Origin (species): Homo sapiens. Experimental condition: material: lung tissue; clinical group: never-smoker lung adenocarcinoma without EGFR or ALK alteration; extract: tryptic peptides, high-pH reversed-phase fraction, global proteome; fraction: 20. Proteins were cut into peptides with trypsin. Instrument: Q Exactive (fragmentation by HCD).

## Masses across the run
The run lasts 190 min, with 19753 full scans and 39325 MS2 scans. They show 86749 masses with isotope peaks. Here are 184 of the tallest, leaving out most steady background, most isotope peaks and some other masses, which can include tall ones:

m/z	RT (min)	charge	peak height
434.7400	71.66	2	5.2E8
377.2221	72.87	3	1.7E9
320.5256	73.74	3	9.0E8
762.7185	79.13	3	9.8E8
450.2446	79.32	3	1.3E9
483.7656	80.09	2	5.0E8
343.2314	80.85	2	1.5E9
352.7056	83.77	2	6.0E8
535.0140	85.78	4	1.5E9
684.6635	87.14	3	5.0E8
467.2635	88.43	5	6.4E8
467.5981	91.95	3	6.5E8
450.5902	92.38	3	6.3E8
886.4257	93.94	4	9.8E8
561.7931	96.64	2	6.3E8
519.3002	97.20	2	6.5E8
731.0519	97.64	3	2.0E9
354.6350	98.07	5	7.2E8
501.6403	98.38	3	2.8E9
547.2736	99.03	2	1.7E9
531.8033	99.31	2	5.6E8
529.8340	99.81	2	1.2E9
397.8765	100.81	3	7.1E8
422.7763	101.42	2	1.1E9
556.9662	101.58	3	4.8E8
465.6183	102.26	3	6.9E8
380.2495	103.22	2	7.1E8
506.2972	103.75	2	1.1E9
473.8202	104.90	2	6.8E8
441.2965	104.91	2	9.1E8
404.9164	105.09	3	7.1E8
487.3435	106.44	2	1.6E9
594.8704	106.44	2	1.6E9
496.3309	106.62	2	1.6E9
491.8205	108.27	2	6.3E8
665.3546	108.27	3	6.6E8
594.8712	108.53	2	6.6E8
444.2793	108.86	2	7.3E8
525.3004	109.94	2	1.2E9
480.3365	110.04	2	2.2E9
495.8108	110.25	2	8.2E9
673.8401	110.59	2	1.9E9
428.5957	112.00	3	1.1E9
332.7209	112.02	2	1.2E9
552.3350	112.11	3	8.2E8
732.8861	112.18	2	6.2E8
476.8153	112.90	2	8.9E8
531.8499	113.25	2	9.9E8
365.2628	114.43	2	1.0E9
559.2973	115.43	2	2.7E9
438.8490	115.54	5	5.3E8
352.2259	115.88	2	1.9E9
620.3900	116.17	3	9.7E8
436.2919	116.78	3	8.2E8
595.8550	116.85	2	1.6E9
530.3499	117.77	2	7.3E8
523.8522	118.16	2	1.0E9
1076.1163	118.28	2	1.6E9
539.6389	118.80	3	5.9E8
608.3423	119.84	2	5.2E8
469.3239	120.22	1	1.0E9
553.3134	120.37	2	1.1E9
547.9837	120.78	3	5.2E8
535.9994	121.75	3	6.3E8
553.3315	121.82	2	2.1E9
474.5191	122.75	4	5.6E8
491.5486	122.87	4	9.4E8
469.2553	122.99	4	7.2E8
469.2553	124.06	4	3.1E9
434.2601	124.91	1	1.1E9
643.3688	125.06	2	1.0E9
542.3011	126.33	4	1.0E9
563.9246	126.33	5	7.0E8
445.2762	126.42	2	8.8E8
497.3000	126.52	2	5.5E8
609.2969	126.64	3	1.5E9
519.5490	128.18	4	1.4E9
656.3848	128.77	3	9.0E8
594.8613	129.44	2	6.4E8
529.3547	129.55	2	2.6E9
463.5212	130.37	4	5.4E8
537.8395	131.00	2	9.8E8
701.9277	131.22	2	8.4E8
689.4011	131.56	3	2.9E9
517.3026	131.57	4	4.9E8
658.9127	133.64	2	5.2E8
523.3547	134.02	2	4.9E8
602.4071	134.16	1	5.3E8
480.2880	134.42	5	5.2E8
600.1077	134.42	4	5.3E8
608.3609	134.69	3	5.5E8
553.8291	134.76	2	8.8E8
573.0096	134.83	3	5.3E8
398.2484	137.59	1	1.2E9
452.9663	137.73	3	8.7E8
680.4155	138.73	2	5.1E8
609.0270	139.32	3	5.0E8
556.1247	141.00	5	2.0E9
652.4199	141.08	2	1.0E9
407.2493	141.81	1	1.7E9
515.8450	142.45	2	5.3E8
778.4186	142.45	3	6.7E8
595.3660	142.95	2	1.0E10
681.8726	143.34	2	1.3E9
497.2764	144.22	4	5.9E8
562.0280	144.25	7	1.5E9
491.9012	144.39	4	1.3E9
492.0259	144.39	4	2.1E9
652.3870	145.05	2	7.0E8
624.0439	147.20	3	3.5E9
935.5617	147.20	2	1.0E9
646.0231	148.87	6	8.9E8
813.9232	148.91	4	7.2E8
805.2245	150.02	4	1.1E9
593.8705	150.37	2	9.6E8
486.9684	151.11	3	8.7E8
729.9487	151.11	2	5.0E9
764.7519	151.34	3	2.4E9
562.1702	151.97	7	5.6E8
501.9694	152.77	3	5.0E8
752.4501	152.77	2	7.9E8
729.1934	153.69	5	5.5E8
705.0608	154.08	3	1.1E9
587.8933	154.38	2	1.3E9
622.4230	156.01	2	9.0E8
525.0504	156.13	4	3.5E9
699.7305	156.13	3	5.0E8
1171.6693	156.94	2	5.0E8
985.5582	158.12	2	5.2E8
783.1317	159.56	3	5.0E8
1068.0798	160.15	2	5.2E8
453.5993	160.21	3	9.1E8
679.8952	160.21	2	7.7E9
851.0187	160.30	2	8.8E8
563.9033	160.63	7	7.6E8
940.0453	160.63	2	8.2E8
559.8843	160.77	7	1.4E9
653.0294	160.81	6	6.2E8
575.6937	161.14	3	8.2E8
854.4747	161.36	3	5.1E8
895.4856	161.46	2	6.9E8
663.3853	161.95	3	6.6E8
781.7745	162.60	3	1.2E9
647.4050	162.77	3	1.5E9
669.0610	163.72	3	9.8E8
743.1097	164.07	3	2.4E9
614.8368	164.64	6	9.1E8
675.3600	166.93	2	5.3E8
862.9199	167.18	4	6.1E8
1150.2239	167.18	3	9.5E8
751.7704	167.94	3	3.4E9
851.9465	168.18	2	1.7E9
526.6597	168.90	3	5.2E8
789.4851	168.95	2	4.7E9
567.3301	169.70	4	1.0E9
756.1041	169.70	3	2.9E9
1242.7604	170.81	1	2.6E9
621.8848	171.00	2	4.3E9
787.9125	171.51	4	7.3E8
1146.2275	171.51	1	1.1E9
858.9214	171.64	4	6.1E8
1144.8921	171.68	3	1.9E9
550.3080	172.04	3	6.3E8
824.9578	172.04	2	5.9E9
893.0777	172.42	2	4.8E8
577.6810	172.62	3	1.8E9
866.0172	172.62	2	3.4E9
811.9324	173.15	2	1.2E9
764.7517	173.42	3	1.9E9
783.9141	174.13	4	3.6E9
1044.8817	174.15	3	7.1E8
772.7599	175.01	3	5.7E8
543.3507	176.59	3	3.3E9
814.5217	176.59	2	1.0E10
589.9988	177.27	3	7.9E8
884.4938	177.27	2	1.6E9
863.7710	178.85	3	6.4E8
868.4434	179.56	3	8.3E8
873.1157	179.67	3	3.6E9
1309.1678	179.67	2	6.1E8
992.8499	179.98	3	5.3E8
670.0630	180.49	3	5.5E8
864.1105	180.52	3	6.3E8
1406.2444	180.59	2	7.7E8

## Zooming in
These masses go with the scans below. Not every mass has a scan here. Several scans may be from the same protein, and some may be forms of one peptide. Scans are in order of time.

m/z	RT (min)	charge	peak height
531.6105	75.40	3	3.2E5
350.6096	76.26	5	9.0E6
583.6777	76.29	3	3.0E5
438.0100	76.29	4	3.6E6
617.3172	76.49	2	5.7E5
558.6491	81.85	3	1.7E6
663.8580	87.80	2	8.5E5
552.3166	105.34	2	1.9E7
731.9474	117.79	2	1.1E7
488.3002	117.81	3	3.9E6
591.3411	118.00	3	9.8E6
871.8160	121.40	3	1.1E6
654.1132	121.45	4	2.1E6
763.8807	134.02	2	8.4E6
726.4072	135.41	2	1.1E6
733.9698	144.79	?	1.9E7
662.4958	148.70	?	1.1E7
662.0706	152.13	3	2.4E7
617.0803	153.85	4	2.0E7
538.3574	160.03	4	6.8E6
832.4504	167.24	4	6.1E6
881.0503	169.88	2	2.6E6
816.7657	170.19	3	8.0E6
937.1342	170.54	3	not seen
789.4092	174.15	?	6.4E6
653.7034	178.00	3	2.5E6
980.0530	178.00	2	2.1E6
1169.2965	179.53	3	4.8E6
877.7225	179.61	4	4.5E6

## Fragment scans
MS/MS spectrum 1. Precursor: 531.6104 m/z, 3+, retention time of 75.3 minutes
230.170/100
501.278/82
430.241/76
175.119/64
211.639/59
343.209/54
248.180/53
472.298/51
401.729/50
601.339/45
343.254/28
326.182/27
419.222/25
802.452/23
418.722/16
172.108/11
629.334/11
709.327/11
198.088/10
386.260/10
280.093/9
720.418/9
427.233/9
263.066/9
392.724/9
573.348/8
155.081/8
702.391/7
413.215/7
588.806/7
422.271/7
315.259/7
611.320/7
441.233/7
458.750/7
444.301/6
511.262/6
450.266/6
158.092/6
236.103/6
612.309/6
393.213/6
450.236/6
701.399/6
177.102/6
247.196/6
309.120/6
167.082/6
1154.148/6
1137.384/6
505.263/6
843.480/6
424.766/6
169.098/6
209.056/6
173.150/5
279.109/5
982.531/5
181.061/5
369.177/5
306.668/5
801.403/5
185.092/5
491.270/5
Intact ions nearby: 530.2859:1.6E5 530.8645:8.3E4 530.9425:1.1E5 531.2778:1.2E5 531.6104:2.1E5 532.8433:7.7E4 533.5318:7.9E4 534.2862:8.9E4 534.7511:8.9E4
Best candidate: (+229.16)-IEETM(+15.99)NQASPAR as its M+1 isotope (good, 85%)
Source protein: Calcium-dependent secretion activator 2 (CADPS2, Q86UW7)
Assignments: 158.092 (y1-NH3+); 167.082 (int SP-H2O); 169.098 (int PA); 172.108 (y3++); 175.119 (y1+); 185.092 (int SP); 230.170 (tag ion); 315.259 (a1+); 326.182 (y3-NH3+); 343.209 (y3+); 343.254 (b1+); 413.215 (y4-NH3+); 430.241 (y4+); 444.301 (a2+); 472.298 (b2+); 501.278 (y5+); 573.348 (a3+); 601.339 (b3+); 612.309 (y6-NH3+); 629.334 (y6+); 702.391 (b4+)

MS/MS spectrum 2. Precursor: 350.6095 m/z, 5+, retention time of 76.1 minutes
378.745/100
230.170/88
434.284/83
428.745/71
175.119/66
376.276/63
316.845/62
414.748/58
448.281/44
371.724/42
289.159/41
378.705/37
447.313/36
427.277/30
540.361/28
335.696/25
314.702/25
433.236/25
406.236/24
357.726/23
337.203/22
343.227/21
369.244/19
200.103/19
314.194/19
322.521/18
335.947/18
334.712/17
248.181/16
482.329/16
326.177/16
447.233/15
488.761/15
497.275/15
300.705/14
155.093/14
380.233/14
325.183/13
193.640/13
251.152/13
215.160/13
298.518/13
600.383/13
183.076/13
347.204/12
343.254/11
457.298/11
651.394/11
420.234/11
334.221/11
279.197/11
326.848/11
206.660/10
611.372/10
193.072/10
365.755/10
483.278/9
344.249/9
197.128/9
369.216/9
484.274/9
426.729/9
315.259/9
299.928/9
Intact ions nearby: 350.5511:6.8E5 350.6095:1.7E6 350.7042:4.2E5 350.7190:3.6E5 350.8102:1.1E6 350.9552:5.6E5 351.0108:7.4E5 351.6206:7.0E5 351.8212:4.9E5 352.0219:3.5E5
Best candidate: (+229.16)-RLENNHAQLLRR (firm, 99%)
Source protein: Caveolae-associated protein 2 (CAVIN2, O95810)
Assignments: 175.119 (y1+); 193.640 (b1++); 230.170 (tag ion); 279.197 (y4++); 298.518 (y7+++); 314.194 (y2-NH3+); 314.702 (b3++); 334.712 (y5-NH3++); 343.227 (y5++); 347.204 (prec-NH3^5); 371.724 (b4++); 378.745 (y6++); 420.234 (b5-NH3++); 427.277 (y3-NH3+); 428.745 (b5++); 482.329 (b2-NH3+); 488.761 (b6-NH3++); 497.275 (b6++); 540.361 (y4-NH3+); 611.372 (b3-NH3+)

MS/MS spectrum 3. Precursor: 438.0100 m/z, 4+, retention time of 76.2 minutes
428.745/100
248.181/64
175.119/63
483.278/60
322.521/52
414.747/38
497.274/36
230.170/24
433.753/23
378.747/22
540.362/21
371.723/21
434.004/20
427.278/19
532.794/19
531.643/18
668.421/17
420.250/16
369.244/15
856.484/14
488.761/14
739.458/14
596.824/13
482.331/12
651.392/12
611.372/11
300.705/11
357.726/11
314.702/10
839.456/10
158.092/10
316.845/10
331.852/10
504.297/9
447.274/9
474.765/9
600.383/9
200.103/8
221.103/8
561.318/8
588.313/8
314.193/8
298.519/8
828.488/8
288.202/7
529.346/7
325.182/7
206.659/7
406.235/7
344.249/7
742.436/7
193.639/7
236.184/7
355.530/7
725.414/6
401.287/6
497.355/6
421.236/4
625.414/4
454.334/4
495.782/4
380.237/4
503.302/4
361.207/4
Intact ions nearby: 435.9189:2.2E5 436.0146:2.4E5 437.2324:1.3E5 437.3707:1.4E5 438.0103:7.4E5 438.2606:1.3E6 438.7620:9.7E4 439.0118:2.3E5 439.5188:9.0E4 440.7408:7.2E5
Same neutral mass as scan 2, at another charge and at about the same time. The peaks in common include scan 2's b1++, b3++, b4++, b5++, b6++, y1+, y6++ and y7+++.
Best candidate: (+229.16)-RLENNHAQLLRR (firm, 99%)
Source protein: Caveolae-associated protein 2 (CAVIN2, O95810)
Assignments: 158.092 (y1-NH3+); 175.119 (y1+); 193.639 (b1++); 200.103 (int AQ); 230.170 (tag ion); 298.519 (y7+++); 314.193 (y2-NH3+); 314.702 (b3++); 331.852 (b6+++); 355.530 (b7+++); 371.723 (b4++); 378.747 (y6++); 427.278 (y3-NH3+); 428.745 (b5++); 433.753 (prec-NH3++++); 434.004 (prec-NH3++++ M+1); 447.274 (y7++); 482.331 (b2-NH3+); 488.761 (b6-NH3++); 495.782 (y8-NH3++); 497.274 (b6++); 504.297 (y8++); 532.794 (b7++); 540.362 (y4-NH3+); 561.318 (y9++); 588.313 (b8-NH3++); 596.824 (b8++); 611.372 (b3-NH3+); 668.421 (y5-NH3+); 725.414 (b4-NH3+); 739.458 (y6-NH3+); 742.436 (b4+); 828.488 (a5+); 839.456 (b5-NH3+); 856.484 (b5+)

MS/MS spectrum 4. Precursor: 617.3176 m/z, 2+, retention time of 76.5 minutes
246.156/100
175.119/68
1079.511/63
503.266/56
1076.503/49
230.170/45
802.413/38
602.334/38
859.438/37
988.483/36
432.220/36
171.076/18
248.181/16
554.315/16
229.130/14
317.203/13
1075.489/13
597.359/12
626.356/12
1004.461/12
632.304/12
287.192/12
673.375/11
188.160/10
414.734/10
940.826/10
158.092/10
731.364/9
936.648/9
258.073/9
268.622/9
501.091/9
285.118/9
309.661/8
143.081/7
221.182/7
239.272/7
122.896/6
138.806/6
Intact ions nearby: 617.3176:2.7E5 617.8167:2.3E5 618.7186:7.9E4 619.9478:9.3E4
Best candidate: (+229.16)-SGEVAEGEAR (firm, 99%)
Source protein: E3 SUMO-protein ligase CBX4 (CBX4, O00257)
Assignments: 158.092 (y1-NH3+); 175.119 (y1+); 229.130 (y2-NH3+); 230.170 (tag ion); 246.156 (y2+); 317.203 (b1+); 432.220 (y4+); 503.266 (b3+); 602.334 (b4+); 632.304 (y6+); 673.375 (b5+); 731.364 (y7+); 802.413 (b6+); 859.438 (b7+); 988.483 (b8+)

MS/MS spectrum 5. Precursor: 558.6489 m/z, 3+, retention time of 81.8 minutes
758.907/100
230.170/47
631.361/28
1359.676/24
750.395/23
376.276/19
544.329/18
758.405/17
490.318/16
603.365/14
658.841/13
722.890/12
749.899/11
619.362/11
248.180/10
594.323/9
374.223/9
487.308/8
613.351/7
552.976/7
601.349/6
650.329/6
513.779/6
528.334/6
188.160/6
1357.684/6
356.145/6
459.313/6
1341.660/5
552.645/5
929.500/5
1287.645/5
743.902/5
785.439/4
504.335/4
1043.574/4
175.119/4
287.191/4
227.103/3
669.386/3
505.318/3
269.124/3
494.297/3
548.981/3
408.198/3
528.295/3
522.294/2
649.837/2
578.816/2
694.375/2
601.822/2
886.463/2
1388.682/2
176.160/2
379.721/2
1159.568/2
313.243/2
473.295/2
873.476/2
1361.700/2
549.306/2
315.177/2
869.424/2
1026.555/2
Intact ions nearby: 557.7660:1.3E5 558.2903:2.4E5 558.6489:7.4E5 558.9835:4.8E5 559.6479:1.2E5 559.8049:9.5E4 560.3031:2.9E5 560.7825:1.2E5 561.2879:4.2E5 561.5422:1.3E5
Best candidate: (+229.16)-GSLGSPGNRENK(+229.16) (firm, 99%)
Source protein: Harmonin (USH1C, Q9Y6N9)
Assignments: 230.170 (tag ion); 269.124 (int PGN); 287.191 (b1+); 374.223 (b2+); 376.276 (y1+); 379.721 (y4-NH3++); 459.313 (a3+); 473.295 (y2-NH3+); 487.308 (b3+); 490.318 (y2+); 513.779 (y7-NH3++); 522.294 (y7++); 528.295 (b9++); 544.329 (b4+); 552.645 (prec-H2O+++); 552.976 (prec-NH3+++); 594.323 (y9++); 601.349 (y3-H2O+); 603.365 (a5+); 613.351 (b5-H2O+); 619.362 (y3+); 631.361 (b5+); 649.837 (b11++); 694.375 (y11++); 785.439 (b7+); 929.500 (y6-NH3+); 1026.555 (y7-NH3+); 1043.574 (y7+)

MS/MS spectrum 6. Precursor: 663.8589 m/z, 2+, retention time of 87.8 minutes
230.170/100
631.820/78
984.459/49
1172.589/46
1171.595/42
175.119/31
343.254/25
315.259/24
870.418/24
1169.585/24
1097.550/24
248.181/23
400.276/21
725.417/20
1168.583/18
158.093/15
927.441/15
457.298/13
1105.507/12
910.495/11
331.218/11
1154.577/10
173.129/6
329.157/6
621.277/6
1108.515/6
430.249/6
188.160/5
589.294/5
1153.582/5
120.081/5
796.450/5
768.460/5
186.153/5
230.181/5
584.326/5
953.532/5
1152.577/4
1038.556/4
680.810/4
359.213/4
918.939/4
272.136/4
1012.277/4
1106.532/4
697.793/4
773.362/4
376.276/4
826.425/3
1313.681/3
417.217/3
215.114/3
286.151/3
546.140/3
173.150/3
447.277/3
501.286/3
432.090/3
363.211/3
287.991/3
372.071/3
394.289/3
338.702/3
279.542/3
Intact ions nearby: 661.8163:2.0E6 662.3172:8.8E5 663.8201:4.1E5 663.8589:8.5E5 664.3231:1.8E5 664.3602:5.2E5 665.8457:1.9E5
Best candidate: (+229.16)-LGGPGGGAGGAGGGR (firm, 99%)
Source protein: Nuclear factor of activated T-cells, cytoplasmic 4 (NFATC4, Q14934)
Assignments: 158.093 (y1-NH3+); 175.119 (y1+); 215.114 (y2-NH3+); 230.170 (tag ion); 272.136 (y3-NH3+); 315.259 (a1+); 329.157 (y4-NH3+); 343.254 (b1+); 400.276 (b2+); 417.217 (y5+); 457.298 (b3+); 725.417 (b7+); 768.460 (a8+); 773.362 (y11+); 796.450 (b8+); 870.418 (y12+); 910.495 (b10+); 927.441 (y13+); 984.459 (y14+); 1038.556 (b12+)

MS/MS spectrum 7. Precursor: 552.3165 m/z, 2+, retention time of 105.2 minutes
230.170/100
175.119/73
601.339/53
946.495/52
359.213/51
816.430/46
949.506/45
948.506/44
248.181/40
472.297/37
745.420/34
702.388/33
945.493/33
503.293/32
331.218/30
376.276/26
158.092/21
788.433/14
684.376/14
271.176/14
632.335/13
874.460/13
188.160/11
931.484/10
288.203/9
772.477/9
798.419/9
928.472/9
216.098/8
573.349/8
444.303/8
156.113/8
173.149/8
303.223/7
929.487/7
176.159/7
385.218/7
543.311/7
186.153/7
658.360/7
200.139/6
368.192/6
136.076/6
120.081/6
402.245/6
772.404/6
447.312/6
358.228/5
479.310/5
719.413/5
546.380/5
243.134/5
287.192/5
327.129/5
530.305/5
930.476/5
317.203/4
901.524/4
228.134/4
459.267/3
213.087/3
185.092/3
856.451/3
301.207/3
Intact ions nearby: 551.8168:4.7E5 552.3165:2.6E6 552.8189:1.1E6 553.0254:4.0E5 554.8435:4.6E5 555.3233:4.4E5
Best candidate: (+229.16)-EIETNLR (good, 95%)
Source protein: Utrophin (UTRN, P46939)
Assignments: 158.092 (y1-NH3+); 175.119 (y1+); 200.139 (int NL-CO); 216.098 (int TN); 228.134 (int NL); 230.170 (tag ion); 243.134 (int IE); 271.176 (y2-NH3+); 288.203 (y2+); 331.218 (a1+); 359.213 (b1+); 385.218 (y3-NH3+); 402.245 (y3+); 444.303 (a2+); 472.297 (b2+); 503.293 (y4+); 543.311 (prec-H2O++); 573.349 (a3+); 601.339 (b3+); 632.335 (y5+); 684.376 (b4-H2O+); 702.388 (b4+); 745.420 (y6+); 788.433 (a5+); 798.419 (b5-H2O+); 816.430 (b5+)

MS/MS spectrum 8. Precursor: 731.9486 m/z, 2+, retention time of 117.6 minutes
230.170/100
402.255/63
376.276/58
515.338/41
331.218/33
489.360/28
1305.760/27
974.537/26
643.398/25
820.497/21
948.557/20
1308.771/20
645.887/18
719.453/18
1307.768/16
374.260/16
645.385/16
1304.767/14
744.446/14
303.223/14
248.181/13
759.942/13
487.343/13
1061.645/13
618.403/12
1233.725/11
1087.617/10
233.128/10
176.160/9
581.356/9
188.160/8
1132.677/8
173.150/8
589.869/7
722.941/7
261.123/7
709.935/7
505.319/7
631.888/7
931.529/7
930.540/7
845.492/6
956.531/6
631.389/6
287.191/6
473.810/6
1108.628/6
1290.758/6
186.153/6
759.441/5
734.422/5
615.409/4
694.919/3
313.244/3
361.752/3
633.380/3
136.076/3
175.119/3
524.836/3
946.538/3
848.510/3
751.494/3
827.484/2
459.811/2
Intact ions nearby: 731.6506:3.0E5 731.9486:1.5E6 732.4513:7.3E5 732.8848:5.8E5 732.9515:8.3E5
Best candidate: (+229.16)-TAIQTTEIK(+229.16) (firm, 99%)
Source protein: Utrophin (UTRN, P46939)
Assignments: 230.170 (tag ion); 303.223 (a1+); 331.218 (b1+); 374.260 (a2+); 376.276 (y1+); 402.255 (b2+); 487.343 (a3+); 489.360 (y2+); 515.338 (b3+); 618.403 (y3+); 643.398 (b4+); 719.453 (y4+); 722.941 (prec-H2O++); 744.446 (b5+); 820.497 (y5+); 827.484 (b6-H2O+); 845.492 (b6+); 930.540 (y6-H2O+); 931.529 (y6-NH3+); 946.538 (a7+); 948.557 (y6+); 956.531 (b7-H2O+); 974.537 (b7+); 1061.645 (y7+); 1087.617 (b8+); 1132.677 (y8+)

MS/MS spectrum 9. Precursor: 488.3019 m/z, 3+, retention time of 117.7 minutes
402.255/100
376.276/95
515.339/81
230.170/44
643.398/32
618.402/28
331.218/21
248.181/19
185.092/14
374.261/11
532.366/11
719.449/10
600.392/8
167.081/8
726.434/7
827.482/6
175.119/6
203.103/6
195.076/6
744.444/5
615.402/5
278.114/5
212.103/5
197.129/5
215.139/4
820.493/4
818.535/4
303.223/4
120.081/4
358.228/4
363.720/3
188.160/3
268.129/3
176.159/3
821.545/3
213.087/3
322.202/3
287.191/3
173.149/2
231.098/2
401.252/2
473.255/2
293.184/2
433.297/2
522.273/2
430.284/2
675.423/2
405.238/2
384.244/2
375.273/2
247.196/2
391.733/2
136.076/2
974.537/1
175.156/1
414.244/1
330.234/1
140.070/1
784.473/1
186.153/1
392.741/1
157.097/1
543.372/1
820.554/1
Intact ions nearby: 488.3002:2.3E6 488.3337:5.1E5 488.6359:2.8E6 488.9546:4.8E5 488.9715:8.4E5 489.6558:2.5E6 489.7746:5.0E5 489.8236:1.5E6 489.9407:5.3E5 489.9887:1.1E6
The same neutral mass as scan 8, in a different charge state and at about the same time. The peaks in common include that scan's b3+, b4+, b5+, b7+, y1+, y3+, y4+ and y5+.
Best candidate: (+229.16)-TAIQTTEIK(+229.16) (firm, 99%)
Source protein: Utrophin (UTRN, P46939)
Assignments: 185.092 (int TT-H2O); 203.103 (int TT); 213.087 (int TE-H2O); 230.170 (tag ion); 231.098 (int TE); 303.223 (a1+); 331.218 (b1+); 374.261 (a2+); 376.276 (y1+); 384.244 (b2-H2O+); 402.255 (b2+); 515.339 (b3+); 600.392 (y3-H2O+); 615.402 (a4+); 618.402 (y3+); 643.398 (b4+); 719.449 (y4+); 726.434 (b5-H2O+); 744.444 (b5+); 820.493 (y5+); 827.482 (b6-H2O+); 974.537 (b7+)

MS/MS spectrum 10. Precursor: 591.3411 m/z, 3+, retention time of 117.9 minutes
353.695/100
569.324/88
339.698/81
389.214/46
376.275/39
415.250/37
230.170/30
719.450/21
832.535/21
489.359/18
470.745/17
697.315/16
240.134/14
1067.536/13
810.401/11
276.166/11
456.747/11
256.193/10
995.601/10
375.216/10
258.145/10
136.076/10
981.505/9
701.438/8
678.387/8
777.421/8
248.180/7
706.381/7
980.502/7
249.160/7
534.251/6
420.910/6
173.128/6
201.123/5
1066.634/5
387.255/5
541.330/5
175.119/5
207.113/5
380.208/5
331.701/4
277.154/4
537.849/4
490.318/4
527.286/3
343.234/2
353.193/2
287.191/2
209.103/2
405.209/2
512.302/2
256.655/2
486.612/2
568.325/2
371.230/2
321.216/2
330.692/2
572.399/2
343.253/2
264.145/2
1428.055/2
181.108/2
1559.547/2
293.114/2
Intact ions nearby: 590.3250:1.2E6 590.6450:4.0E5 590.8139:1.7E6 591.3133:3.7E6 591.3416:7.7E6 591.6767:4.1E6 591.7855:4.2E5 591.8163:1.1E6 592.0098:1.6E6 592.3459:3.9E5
Best candidate: (+229.16)-GQPGHAYLETLK(+229.16) (firm, 99%)
Source protein: Utrophin (UTRN, P46939)
Assignments: 136.076 (imm. Y); 181.108 (int HA-CO); 209.103 (int HA); 230.170 (tag ion); 249.160 (int YL-CO); 277.154 (int YL); 287.191 (b1+); 353.695 (b5++); 376.275 (y1+); 380.208 (b6-H2O++); 387.255 (a2+); 389.214 (b6++); 415.250 (b2+); 420.910 (y9+++); 470.745 (b7++); 489.359 (y2+); 512.302 (b3+); 527.286 (b8++); 541.330 (a4+); 569.324 (b4+); 572.399 (y3-H2O+); 678.387 (a5+); 701.438 (y4-H2O+); 706.381 (b5+); 719.450 (y4+); 777.421 (b6+); 832.535 (y5+); 995.601 (y6+); 1066.634 (y7+)

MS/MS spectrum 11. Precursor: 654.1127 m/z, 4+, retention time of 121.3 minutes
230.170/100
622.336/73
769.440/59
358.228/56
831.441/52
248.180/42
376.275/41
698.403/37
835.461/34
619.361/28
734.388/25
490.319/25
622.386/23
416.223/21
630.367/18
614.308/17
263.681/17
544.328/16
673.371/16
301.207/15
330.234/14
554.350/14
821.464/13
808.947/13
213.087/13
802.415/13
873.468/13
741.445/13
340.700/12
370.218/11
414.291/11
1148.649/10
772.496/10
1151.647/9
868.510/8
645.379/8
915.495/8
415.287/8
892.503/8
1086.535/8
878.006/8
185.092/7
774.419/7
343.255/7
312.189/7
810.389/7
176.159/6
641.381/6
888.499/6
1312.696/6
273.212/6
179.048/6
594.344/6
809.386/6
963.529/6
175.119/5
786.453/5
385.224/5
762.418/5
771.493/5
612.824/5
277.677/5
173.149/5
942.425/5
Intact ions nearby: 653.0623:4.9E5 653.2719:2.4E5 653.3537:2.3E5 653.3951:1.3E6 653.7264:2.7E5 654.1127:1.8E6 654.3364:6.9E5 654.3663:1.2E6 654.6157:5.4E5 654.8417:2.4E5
Best candidate: (+229.16)-QPVSGAVEGK(+229.16)EELPDENK(+229.16) (firm, 99%)
Source protein: Caveolae-associated protein 2 (CAVIN2, O95810)
Assignments: 185.092 (int PD-CO); 213.087 (int PD); 230.170 (tag ion); 330.234 (a1+); 358.228 (b1+); 376.275 (y1+); 415.287 (int GK(+229.16)); 416.223 (y5++); 490.319 (y2+); 544.328 (int EGK(+229.16)); 554.350 (b3+); 619.361 (y3+); 641.381 (b4+); 673.371 (int EGK(+229.16)E); 698.403 (b5+); 734.388 (y4+); 741.445 (a6+); 769.440 (b6+); 808.947 (y10++); 831.441 (y5+); 835.461 (b12++); 868.510 (b7+); 873.468 (y11++)

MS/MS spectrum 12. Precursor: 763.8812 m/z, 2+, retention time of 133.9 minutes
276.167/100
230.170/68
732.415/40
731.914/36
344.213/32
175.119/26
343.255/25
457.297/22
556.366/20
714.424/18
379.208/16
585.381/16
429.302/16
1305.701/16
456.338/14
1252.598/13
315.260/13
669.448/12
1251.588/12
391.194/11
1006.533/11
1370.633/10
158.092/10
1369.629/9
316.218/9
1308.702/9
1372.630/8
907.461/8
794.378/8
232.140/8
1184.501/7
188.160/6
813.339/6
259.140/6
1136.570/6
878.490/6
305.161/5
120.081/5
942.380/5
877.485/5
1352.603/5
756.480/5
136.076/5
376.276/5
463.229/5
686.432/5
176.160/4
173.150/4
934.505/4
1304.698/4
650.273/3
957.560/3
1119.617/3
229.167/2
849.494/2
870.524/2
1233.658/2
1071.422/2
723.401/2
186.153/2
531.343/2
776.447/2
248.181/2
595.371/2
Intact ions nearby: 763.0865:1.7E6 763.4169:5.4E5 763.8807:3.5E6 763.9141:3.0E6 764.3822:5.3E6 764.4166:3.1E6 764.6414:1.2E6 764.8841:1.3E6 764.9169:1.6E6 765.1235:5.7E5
Best candidate: (+229.16)-LLEEYGSDDTR (firm, 99%)
Source protein: Utrophin (UTRN, P46939)
Assignments: 136.076 (imm. Y); 158.092 (y1-NH3+); 175.119 (y1+); 230.170 (tag ion); 259.140 (y2-NH3+); 276.167 (y2+); 315.260 (a1+); 343.255 (b1+); 391.194 (y3+); 456.338 (b2+); 585.381 (b3+); 650.273 (y6+); 686.432 (a4+); 714.424 (b4+); 813.339 (y7+); 849.494 (a5+); 877.485 (b5+); 878.490 (b5+ M+1); 934.505 (b6+); 942.380 (y8+); 1071.422 (y9+); 1136.570 (b8+); 1184.501 (y10+); 1251.588 (b9+); 1252.598 (b9+ M+1)

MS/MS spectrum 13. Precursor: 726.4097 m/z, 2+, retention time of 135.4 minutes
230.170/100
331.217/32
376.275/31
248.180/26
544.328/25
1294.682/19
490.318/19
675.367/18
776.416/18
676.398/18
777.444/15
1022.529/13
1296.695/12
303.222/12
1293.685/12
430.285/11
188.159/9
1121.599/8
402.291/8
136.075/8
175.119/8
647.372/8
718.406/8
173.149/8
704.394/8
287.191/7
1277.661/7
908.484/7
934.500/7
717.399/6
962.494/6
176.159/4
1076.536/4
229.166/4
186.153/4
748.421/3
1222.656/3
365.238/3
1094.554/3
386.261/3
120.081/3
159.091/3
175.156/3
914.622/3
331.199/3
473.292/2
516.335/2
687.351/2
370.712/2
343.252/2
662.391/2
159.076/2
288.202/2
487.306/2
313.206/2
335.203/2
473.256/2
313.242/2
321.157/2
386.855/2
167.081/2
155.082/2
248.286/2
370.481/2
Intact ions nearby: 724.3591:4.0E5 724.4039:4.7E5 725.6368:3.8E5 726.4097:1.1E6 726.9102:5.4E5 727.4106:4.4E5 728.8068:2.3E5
Best candidate: (+229.16)-TVNMTWNK(+229.16) (firm, 99%)
Source protein: Utrophin (UTRN, P46939)
Assignments: 159.091 (imm. W); 230.170 (tag ion); 303.222 (a1+); 331.217 (b1+); 376.275 (y1+); 402.291 (a2+); 430.285 (b2+); 473.292 (y2-NH3+); 490.318 (y2+); 516.335 (a3+); 544.328 (b3+); 647.372 (a4+); 675.367 (b4+); 676.398 (y3+); 717.399 (prec-H2O++); 748.421 (a5+); 776.416 (b5+); 777.444 (y4+); 908.484 (y5+); 934.500 (a6+); 962.494 (b6+); 1022.529 (y6+); 1076.536 (b7+); 1121.599 (y7+)

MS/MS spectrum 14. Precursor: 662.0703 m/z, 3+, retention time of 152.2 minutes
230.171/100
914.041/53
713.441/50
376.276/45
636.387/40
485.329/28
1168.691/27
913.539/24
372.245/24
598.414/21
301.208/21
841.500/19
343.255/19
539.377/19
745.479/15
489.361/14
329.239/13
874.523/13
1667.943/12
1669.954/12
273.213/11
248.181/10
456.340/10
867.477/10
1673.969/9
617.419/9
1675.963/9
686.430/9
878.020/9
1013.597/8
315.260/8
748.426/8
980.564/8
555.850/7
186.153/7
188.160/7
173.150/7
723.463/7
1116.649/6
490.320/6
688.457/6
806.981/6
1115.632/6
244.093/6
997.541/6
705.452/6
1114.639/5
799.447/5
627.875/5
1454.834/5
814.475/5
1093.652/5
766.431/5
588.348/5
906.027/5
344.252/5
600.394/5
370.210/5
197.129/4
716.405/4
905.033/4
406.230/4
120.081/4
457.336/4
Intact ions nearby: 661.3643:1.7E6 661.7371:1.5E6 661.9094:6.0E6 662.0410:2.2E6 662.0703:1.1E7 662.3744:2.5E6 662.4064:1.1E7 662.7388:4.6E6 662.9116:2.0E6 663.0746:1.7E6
Best candidate: (+229.16)-AALLDQIREGAQLK(+229.16) (firm, 99%)
Source protein: Actin nucleation-promoting factor WASL (WASL, O00401)
Assignments: 230.171 (tag ion); 244.093 (int DQ); 273.213 (a1+); 301.208 (b1+); 344.252 (a2+); 370.210 (int GAQL); 372.245 (b2+); 376.276 (y1+); 457.336 (a3+); 485.329 (b3+); 489.361 (y2+); 555.850 (b8++); 598.414 (b4+); 600.394 (y3-NH3+); 617.419 (y3+); 627.875 (y9-NH3++); 636.387 (y9++); 688.457 (y4+); 713.441 (b5+); 745.479 (y5+); 748.426 (b12++); 806.981 (y12++); 841.500 (b6+); 874.523 (y6+); 1013.597 (y7-NH3+); 1093.652 (b8-NH3+)
Another precursor seems to contribute: (+229.16)-LLTEFNK(+229.16) [z=2] - 456.340 (b2+); 490.320 (y2+); 686.430 (b4+); 766.431 (y4+); 867.477 (y5+); 980.564 (y6+)

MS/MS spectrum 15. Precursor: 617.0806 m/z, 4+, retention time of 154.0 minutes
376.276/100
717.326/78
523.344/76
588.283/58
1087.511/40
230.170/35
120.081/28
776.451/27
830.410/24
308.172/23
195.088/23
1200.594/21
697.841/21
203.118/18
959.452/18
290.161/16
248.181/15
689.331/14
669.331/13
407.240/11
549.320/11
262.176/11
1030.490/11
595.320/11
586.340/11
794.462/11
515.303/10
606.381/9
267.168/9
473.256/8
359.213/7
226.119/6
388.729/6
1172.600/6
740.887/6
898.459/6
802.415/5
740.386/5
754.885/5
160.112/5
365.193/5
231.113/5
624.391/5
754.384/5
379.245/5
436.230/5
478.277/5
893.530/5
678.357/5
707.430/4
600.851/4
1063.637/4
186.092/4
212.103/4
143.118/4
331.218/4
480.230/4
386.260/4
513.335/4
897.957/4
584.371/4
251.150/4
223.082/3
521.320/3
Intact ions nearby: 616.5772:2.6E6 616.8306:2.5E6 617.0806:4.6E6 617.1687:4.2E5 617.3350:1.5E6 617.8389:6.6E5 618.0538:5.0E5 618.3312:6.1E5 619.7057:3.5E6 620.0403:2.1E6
Best candidate: (+229.16)-ENDEIEAGIHGLVSM(+15.99)TFK(+229.16) as its M+1 isotope (good, 90%)
Source protein: Oxaloacetate tautomerase FAHD1, mitochondrial (FAHD1, Q6P587)
Assignments: 120.081 (imm. F); 195.088 (int HG); 230.170 (tag ion); 251.150 (int IH); 262.176 (y2++); 308.172 (int GIH); 331.218 (a1+); 359.213 (b1+); 365.193 (int GIHG); 376.276 (y1+); 407.240 (int HGLV); 473.256 (b2+); 523.344 (y2+); 588.283 (b3+); 606.381 (y3-H2O+); 624.391 (y3+); 669.331 (b10++); 689.331 (b11-NH3++); 697.841 (b11++); 707.430 (y4-CH4SO+); 717.326 (b4+); 754.384 (b12++); 754.885 (b12++ M+1); 794.462 (y5-CH4SO+); 802.415 (a5+); 830.410 (b5+); 893.530 (y6-CH4SO+); 959.452 (b6+); 1030.490 (b7+); 1063.637 (y8-CH4SO+); 1087.511 (b8+); 1172.600 (a9+); 1200.594 (b9+)

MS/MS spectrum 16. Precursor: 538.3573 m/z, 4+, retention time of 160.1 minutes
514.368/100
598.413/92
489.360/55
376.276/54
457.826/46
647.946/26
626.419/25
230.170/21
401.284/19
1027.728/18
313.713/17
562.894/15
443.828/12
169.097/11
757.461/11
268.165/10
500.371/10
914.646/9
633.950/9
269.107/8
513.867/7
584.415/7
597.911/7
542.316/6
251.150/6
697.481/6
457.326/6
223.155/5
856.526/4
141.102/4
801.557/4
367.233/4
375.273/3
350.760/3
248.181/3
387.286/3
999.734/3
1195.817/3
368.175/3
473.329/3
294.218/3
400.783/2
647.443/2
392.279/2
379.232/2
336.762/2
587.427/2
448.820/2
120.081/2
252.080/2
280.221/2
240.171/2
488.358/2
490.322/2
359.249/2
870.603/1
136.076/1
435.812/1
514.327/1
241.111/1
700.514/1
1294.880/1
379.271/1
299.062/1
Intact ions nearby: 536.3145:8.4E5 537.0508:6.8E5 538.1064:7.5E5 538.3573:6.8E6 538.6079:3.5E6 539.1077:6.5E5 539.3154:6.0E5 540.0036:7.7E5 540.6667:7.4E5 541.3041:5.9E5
Best candidate: (+229.16)-K(+229.16)LTLLPAVVMHLK(+229.16) (firm, 99%)
Source protein: Protein IWS1 homolog (IWS1, Q96ST2)
Assignments: 141.102 (int PA-CO); 169.097 (int PA); 223.155 (int HL-CO); 230.170 (tag ion); 241.111 (int MH-CO); 251.150 (int HL); 268.165 (int PAV); 269.107 (int MH); 294.218 (b1++); 313.713 (y3++); 350.760 (b2++); 359.249 (y1-NH3+); 367.233 (int PAVV); 368.175 (int VMH); 376.276 (y1+); 379.232 (y4++); 392.279 (b3-H2O++); 401.284 (b3++); 448.820 (b4-H2O++); 457.826 (b4++); 489.360 (y2+); 514.368 (b5++); 562.894 (b6++); 587.427 (b1+); 598.413 (b7++); 626.419 (y3+); 647.946 (b8++); 697.481 (b9++); 700.514 (b2+); 757.461 (y4+); 801.557 (b3+); 856.526 (y5+); 914.646 (b4+); 999.734 (a5+); 1027.728 (b5+); 1195.817 (b7+); 1294.880 (b8+)

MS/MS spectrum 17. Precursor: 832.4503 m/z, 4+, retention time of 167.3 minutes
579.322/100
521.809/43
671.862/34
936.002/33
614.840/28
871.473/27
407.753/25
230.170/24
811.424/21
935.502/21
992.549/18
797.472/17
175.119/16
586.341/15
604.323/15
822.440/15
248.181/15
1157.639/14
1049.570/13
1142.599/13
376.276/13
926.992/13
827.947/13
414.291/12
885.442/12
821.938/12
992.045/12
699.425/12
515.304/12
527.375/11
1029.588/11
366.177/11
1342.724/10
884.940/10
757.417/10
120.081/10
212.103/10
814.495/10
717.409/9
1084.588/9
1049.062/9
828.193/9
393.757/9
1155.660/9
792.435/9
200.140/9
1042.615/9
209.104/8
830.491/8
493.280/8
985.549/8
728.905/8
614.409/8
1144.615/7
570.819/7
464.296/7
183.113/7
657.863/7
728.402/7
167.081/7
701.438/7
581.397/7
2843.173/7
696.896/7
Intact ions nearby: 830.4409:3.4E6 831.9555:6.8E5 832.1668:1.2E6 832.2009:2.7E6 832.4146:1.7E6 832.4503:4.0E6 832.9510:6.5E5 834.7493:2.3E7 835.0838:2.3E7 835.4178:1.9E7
Best candidate: (+229.16)-RLVSELDDANLQVENVRDQALILMNAR as its M+2 isotope (firm, 99%)
Source protein: Utrophin (UTRN, P46939)
Assignments: 175.119 (y1+); 230.170 (tag ion); 407.753 (b5++); 464.296 (b6++); 521.809 (b7++); 579.322 (b8++); 581.397 (b3-NH3+); 604.323 (y5+); 614.840 (b9++); 671.862 (b10++); 717.409 (y6+); 728.402 (b11++); 728.905 (b11++ M+1); 757.417 (y13++); 792.435 (b12++); 797.472 (b5-NH3+); 814.495 (b5+); 821.938 (y14++); 822.440 (y14++ M+1); 830.491 (y7+); 871.473 (y15++); 926.992 (y16-NH3++); 935.502 (y16++); 936.002 (y16++ M+1); 992.045 (y17++); 992.549 (y17++ M+1); 1029.588 (y9+); 1042.615 (b7+); 1049.062 (y18++); 1049.570 (y18++ M+1); 1084.588 (y19++); 1144.615 (y10+); 1157.639 (b8+); 1342.724 (b10+)

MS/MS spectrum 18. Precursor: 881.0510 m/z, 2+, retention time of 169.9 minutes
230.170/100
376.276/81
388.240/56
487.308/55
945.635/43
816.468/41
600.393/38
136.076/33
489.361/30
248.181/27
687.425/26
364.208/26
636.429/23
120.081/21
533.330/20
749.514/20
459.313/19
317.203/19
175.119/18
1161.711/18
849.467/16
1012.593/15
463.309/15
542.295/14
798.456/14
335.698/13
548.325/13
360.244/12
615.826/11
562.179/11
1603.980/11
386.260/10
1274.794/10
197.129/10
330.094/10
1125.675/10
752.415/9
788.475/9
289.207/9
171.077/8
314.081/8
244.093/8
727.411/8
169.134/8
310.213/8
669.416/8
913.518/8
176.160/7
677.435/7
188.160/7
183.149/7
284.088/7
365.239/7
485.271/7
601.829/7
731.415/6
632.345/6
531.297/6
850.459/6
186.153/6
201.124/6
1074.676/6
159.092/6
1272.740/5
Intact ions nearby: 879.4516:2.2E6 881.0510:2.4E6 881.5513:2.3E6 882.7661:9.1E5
Best candidate: (+229.16)-SAVLSEPVLFLK(+229.16) (firm, 99%)
Source protein: Oxaloacetate tautomerase FAHD1, mitochondrial (FAHD1, Q6P587)
Assignments: 120.081 (imm. F); 169.134 (int PV-CO); 197.129 (int PV); 201.124 (int LS); 230.170 (tag ion); 289.207 (a1+); 310.213 (int PVL); 317.203 (b1+); 360.244 (a2+); 376.276 (y1+); 388.240 (b2+); 459.313 (a3+); 487.308 (b3+); 489.361 (y2+); 600.393 (b4+); 636.429 (y3+); 669.416 (b5-H2O+); 687.425 (b5+); 749.514 (y4+); 788.475 (a6+); 798.456 (b6-H2O+); 816.468 (b6+); 913.518 (b7+); 945.635 (y6+); 1012.593 (b8+); 1074.676 (y7+); 1125.675 (b9+); 1161.711 (y8+); 1272.740 (b10+); 1274.794 (y9+)

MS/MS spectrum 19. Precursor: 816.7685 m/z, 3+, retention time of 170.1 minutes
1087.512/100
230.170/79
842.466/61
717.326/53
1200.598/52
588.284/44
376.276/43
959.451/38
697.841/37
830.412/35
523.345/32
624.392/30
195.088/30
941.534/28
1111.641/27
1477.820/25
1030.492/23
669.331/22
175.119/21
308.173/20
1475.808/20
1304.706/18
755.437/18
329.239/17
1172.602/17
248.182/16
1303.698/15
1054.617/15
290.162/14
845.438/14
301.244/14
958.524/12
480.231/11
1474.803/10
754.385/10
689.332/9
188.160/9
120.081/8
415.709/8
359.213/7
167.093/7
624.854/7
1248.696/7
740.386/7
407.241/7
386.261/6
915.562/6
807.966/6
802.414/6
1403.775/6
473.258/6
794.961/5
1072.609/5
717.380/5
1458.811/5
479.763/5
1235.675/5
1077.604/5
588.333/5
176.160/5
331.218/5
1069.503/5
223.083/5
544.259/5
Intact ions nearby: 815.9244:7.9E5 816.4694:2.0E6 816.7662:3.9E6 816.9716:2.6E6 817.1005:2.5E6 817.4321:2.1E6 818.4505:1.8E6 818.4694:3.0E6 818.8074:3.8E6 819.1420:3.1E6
Best candidate: (+229.16)-ENDEIEAGIHGLVSMTFK(+229.16) (firm, 99%)
Source protein: Oxaloacetate tautomerase FAHD1, mitochondrial (FAHD1, Q6P587)
Assignments: 120.081 (imm. F); 167.093 (int HG-CO); 195.088 (int HG); 230.170 (tag ion); 308.173 (int GIH); 331.218 (a1+); 359.213 (b1+); 376.276 (y1+); 407.241 (int HGLV); 473.258 (b2+); 523.345 (y2+); 588.284 (b3+); 624.392 (y3+); 624.854 (y9++); 669.331 (b10++); 689.332 (b11-NH3++); 697.841 (b11++); 717.326 (b4+); 754.385 (b12++); 755.437 (y4+); 802.414 (a5+); 830.412 (b5+); 842.466 (y5+); 941.534 (y6+); 959.451 (b6+); 1030.492 (b7+); 1054.617 (y7+); 1069.503 (b8-H2O+); 1087.512 (b8+); 1111.641 (y8+); 1172.602 (a9+); 1200.598 (b9+); 1248.696 (y9+)

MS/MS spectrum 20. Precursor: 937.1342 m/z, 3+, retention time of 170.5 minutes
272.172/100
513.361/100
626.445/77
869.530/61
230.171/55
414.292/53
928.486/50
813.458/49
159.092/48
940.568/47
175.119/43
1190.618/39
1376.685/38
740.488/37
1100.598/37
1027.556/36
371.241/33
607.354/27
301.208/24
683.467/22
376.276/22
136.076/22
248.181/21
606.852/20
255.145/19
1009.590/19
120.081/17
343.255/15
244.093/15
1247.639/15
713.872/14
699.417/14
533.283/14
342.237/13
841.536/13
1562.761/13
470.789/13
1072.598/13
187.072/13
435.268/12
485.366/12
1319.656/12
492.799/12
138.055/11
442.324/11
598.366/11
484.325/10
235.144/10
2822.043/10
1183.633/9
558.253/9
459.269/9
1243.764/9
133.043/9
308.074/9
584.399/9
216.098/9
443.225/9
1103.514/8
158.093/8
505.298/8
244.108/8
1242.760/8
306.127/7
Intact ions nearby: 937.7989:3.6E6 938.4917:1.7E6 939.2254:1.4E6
Best candidate: (+229.16)-ALVIGGEAC(+57.02)M(+15.99)WGEYVDNTNLVPR (firm, 99%)
Source protein: Beta-hexosaminidase subunit alpha (HEXA, P06865)
Assignments: 133.043 (imm. C(cam)); 136.076 (imm. Y); 158.093 (y1-NH3+); 159.092 (imm. W); 175.119 (y1+); 187.072 (int GE); 216.098 (int NT); 230.171 (tag ion); 244.093 (int GGE); 244.108 (int WG); 255.145 (y2-NH3+); 272.172 (y2+); 301.208 (b1+); 308.074 (int C(+57.02)M(+15.99)); 371.241 (y3+); 414.292 (b2+); 443.225 (int NTNL); 484.325 (y4+); 485.366 (a3+); 513.361 (b3+); 598.366 (y5+); 626.445 (b4+); 683.467 (b5+); 699.417 (y6+); 740.488 (b6+); 813.458 (y7+); 841.536 (a7+); 869.530 (b7+); 928.486 (y8+); 940.568 (b8+); 1027.556 (y9+); 1072.598 (a9+); 1100.598 (b9+); 1183.633 (b10-CH4SO+); 1190.618 (y10+); 1247.639 (b10+); 1319.656 (y11+); 1376.685 (y12+); 1562.761 (y13+)

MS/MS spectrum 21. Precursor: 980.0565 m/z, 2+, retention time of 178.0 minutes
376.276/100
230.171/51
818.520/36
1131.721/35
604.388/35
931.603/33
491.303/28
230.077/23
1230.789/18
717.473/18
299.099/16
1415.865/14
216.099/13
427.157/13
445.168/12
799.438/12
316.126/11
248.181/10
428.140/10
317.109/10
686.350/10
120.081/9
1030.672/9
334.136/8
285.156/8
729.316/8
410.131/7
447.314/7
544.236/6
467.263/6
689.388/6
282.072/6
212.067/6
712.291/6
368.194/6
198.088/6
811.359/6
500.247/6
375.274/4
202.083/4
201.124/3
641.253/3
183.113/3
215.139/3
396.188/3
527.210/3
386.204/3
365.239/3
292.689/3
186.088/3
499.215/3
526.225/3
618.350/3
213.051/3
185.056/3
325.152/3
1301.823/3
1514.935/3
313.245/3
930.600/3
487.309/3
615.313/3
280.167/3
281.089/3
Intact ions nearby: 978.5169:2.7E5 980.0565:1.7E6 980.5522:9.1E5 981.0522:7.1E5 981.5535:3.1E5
Best candidate: DNSQVNAVTVLTLLDK(+229.16) (firm, 99%)
Source protein: Caveolae-associated protein 2 (CAVIN2, O95810)
Assignments: 183.113 (int VT-H2O); 186.088 (int NA); 198.088 (int SQ-H2O); 201.124 (int VT); 202.083 (a2+); 212.067 (b2-H2O+); 213.051 (b2-NH3+); 215.139 (int LT); 216.099 (int SQ); 230.077 (b2+); 230.171 (tag ion); 285.156 (int VNA); 299.099 (b3-H2O+); 317.109 (b3+); 376.276 (y1+); 386.204 (int NAVT); 427.157 (b4-H2O+); 428.140 (b4-NH3+); 445.168 (b4+); 491.303 (y2+); 526.225 (b5-H2O+); 527.210 (b5-NH3+); 544.236 (b5+); 604.388 (y3+); 641.253 (b6-NH3+); 712.291 (b7-NH3+); 717.473 (y4+); 729.316 (b7+); 811.359 (b8-NH3+); 818.520 (y5+); 931.603 (y6+); 1030.672 (y7+); 1131.721 (y8+); 1230.789 (y9+); 1301.823 (y10+); 1415.865 (y11+); 1514.935 (y12+)

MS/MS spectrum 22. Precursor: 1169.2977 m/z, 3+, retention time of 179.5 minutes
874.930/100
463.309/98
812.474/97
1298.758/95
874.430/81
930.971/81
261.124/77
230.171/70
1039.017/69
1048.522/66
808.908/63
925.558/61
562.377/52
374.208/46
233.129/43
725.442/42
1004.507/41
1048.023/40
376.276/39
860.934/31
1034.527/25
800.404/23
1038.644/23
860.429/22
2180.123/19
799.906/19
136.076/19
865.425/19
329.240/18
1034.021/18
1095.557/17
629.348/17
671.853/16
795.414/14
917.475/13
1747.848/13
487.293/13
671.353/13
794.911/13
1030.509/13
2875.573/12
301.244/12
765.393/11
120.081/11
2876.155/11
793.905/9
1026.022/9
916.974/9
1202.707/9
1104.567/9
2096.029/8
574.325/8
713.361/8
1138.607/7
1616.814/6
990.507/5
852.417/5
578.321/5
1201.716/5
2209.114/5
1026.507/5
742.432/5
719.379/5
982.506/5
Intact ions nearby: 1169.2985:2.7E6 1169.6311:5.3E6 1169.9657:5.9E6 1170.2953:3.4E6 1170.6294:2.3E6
Best candidate: (+229.16)-VNGELRQEGETSSMIFSIPYIISYVSK(+229.16) (firm, 99%)
Source protein: Oxaloacetate tautomerase FAHD1, mitochondrial (FAHD1, Q6P587)
Assignments: 120.081 (imm. F); 136.076 (imm. Y); 230.171 (tag ion); 233.129 (int PY-CO); 261.124 (int PY); 301.244 (a1+); 329.240 (b1+); 374.208 (int IPY); 376.276 (y1+); 463.309 (y2+); 487.293 (int IPYI); 562.377 (y3+); 574.325 (int PYIIS); 578.321 (b8++); 629.348 (b4+); 671.353 (b10++); 671.853 (b10++ M+1); 713.361 (b11-NH3++); 725.442 (y4+); 742.432 (b5+); 765.393 (b12++); 799.906 (b13-H2O++); 800.404 (b13-NH3++); 808.908 (b13++); 812.474 (y5+); 865.425 (b14-H2O++); 874.430 (b14++); 874.930 (b14++ M+1); 925.558 (y6+); 930.971 (b15++); 1004.507 (b16++); 1038.644 (y7+); 1039.017 (b17-H2O++); 1048.023 (b17++); 1048.522 (b17++ M+1); 1095.557 (b18-H2O++); 1104.567 (b18++); 1138.607 (b8-NH3+); 1201.716 (y8+); 1298.758 (y9+); 1616.814 (b13+); 1747.848 (b14+)

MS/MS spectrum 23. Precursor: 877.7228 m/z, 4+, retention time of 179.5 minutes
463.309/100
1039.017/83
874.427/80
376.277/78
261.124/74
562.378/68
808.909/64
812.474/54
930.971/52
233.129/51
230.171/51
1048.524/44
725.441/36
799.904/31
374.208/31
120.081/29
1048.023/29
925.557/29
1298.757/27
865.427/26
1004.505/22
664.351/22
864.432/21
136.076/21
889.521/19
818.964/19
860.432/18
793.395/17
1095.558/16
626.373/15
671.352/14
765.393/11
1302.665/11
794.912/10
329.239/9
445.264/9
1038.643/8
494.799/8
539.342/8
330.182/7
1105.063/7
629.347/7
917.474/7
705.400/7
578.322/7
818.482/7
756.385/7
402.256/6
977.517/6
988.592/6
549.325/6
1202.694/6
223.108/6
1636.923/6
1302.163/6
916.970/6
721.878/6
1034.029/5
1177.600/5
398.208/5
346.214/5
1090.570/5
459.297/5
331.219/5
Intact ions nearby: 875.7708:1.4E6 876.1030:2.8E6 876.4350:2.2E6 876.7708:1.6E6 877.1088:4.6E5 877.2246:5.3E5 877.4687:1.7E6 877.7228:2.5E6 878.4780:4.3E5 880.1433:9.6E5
Best candidate: (+229.16)-VNGELRQEGETSSMIFSIPYIISYVSK(+229.16) as its M+2 isotope (firm, 99%)
Source protein: Oxaloacetate tautomerase FAHD1, mitochondrial (FAHD1, Q6P587)
Assignments: 120.081 (imm. F); 136.076 (imm. Y); 230.171 (tag ion); 233.129 (int PY-CO); 261.124 (int PY); 329.239 (b1+); 374.208 (int IPY); 376.277 (y1+); 463.309 (y2+); 562.378 (y3+); 578.322 (b8++); 629.347 (b4+); 671.352 (b10++); 721.878 (b11++); 725.441 (y4+); 756.385 (b12-H2O++); 765.393 (b12++); 799.904 (b13-H2O++); 808.909 (b13++); 812.474 (y5+); 865.427 (b14-H2O++); 874.427 (b14++); 925.557 (y6+); 930.971 (b15++); 1004.505 (b16++); 1038.643 (y7+); 1039.017 (b17-H2O++); 1048.023 (b17++); 1048.524 (b17++ M+1); 1095.558 (b18-H2O++); 1298.757 (y9+)

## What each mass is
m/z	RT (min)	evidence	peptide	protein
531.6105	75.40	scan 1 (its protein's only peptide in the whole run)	(+229.16)-IEETM(+15.99)NQASPAR as its M+1 isotope	CADPS2 (rests on one peptide)
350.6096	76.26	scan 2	(+229.16)-RLENNHAQLLRR	CAVIN2
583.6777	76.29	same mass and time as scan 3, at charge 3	(+229.16)-RLENNHAQLLRR	CAVIN2
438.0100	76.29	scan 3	(+229.16)-RLENNHAQLLRR	CAVIN2
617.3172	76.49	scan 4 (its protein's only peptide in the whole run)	(+229.16)-SGEVAEGEAR	CBX4 (rests on one peptide)
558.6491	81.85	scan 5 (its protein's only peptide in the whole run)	(+229.16)-GSLGSPGNRENK(+229.16)	USH1C (rests on one peptide)
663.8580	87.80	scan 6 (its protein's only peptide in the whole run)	(+229.16)-LGGPGGGAGGAGGGR	NFATC4 (rests on one peptide)
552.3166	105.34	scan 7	(+229.16)-EIETNLR	UTRN
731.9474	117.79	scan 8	(+229.16)-TAIQTTEIK(+229.16)	UTRN
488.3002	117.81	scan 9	(+229.16)-TAIQTTEIK(+229.16)	UTRN
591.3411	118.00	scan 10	(+229.16)-GQPGHAYLETLK(+229.16)	UTRN
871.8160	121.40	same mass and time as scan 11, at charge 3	(+229.16)-QPVSGAVEGK(+229.16)EELPDENK(+229.16)	CAVIN2
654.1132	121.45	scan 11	(+229.16)-QPVSGAVEGK(+229.16)EELPDENK(+229.16)	CAVIN2
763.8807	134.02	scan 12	(+229.16)-LLEEYGSDDTR	UTRN
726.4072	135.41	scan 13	(+229.16)-TVNMTWNK(+229.16)	UTRN
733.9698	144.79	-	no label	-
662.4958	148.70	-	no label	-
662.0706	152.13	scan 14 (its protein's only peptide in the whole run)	(+229.16)-AALLDQIREGAQLK(+229.16)	WASL (rests on one peptide)
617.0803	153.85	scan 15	(+229.16)-ENDEIEAGIHGLVSM(+15.99)TFK(+229.16) as its M+1 isotope	FAHD1
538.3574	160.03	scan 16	(+229.16)-K(+229.16)LTLLPAVVMHLK(+229.16)	IWS1
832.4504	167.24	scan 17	(+229.16)-RLVSELDDANLQVENVRDQALILMNAR as its M+2 isotope	UTRN
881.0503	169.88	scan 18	(+229.16)-SAVLSEPVLFLK(+229.16)	FAHD1
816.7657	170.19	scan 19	(+229.16)-ENDEIEAGIHGLVSMTFK(+229.16)	FAHD1
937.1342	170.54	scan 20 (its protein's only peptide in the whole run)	(+229.16)-ALVIGGEAC(+57.02)M(+15.99)WGEYVDNTNLVPR	HEXA (rests on one peptide)
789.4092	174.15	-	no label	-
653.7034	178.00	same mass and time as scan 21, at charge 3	DNSQVNAVTVLTLLDK(+229.16)	CAVIN2
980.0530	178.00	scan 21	DNSQVNAVTVLTLLDK(+229.16)	CAVIN2
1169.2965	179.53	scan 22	(+229.16)-VNGELRQEGETSSMIFSIPYIISYVSK(+229.16)	FAHD1
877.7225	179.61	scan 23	(+229.16)-VNGELRQEGETSSMIFSIPYIISYVSK(+229.16) as its M+2 isotope	FAHD1

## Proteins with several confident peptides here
- Scans 2, 3, 11 and 21: 3 peptides of Caveolae-associated protein 2 (CAVIN2, O95810). These scans cover residues 49-64, 141-152 and 174-191 of its 425 residues.
- Scans 7, 8, 9, 10, 12, 13 and 17: 6 peptides of Utrophin (UTRN, P46939). These scans cover residues 708-716, 906-917, 1078-1084, 1692-1718, 2166-2173 and 2401-2411 of its 3433 residues.
- Scans 15, 18, 19, 22 and 23: 3 peptides of Oxaloacetate tautomerase FAHD1, mitochondrial (FAHD1, Q6P587). These scans cover residues 33-44, 149-175 and 198-215 of its 221 residues.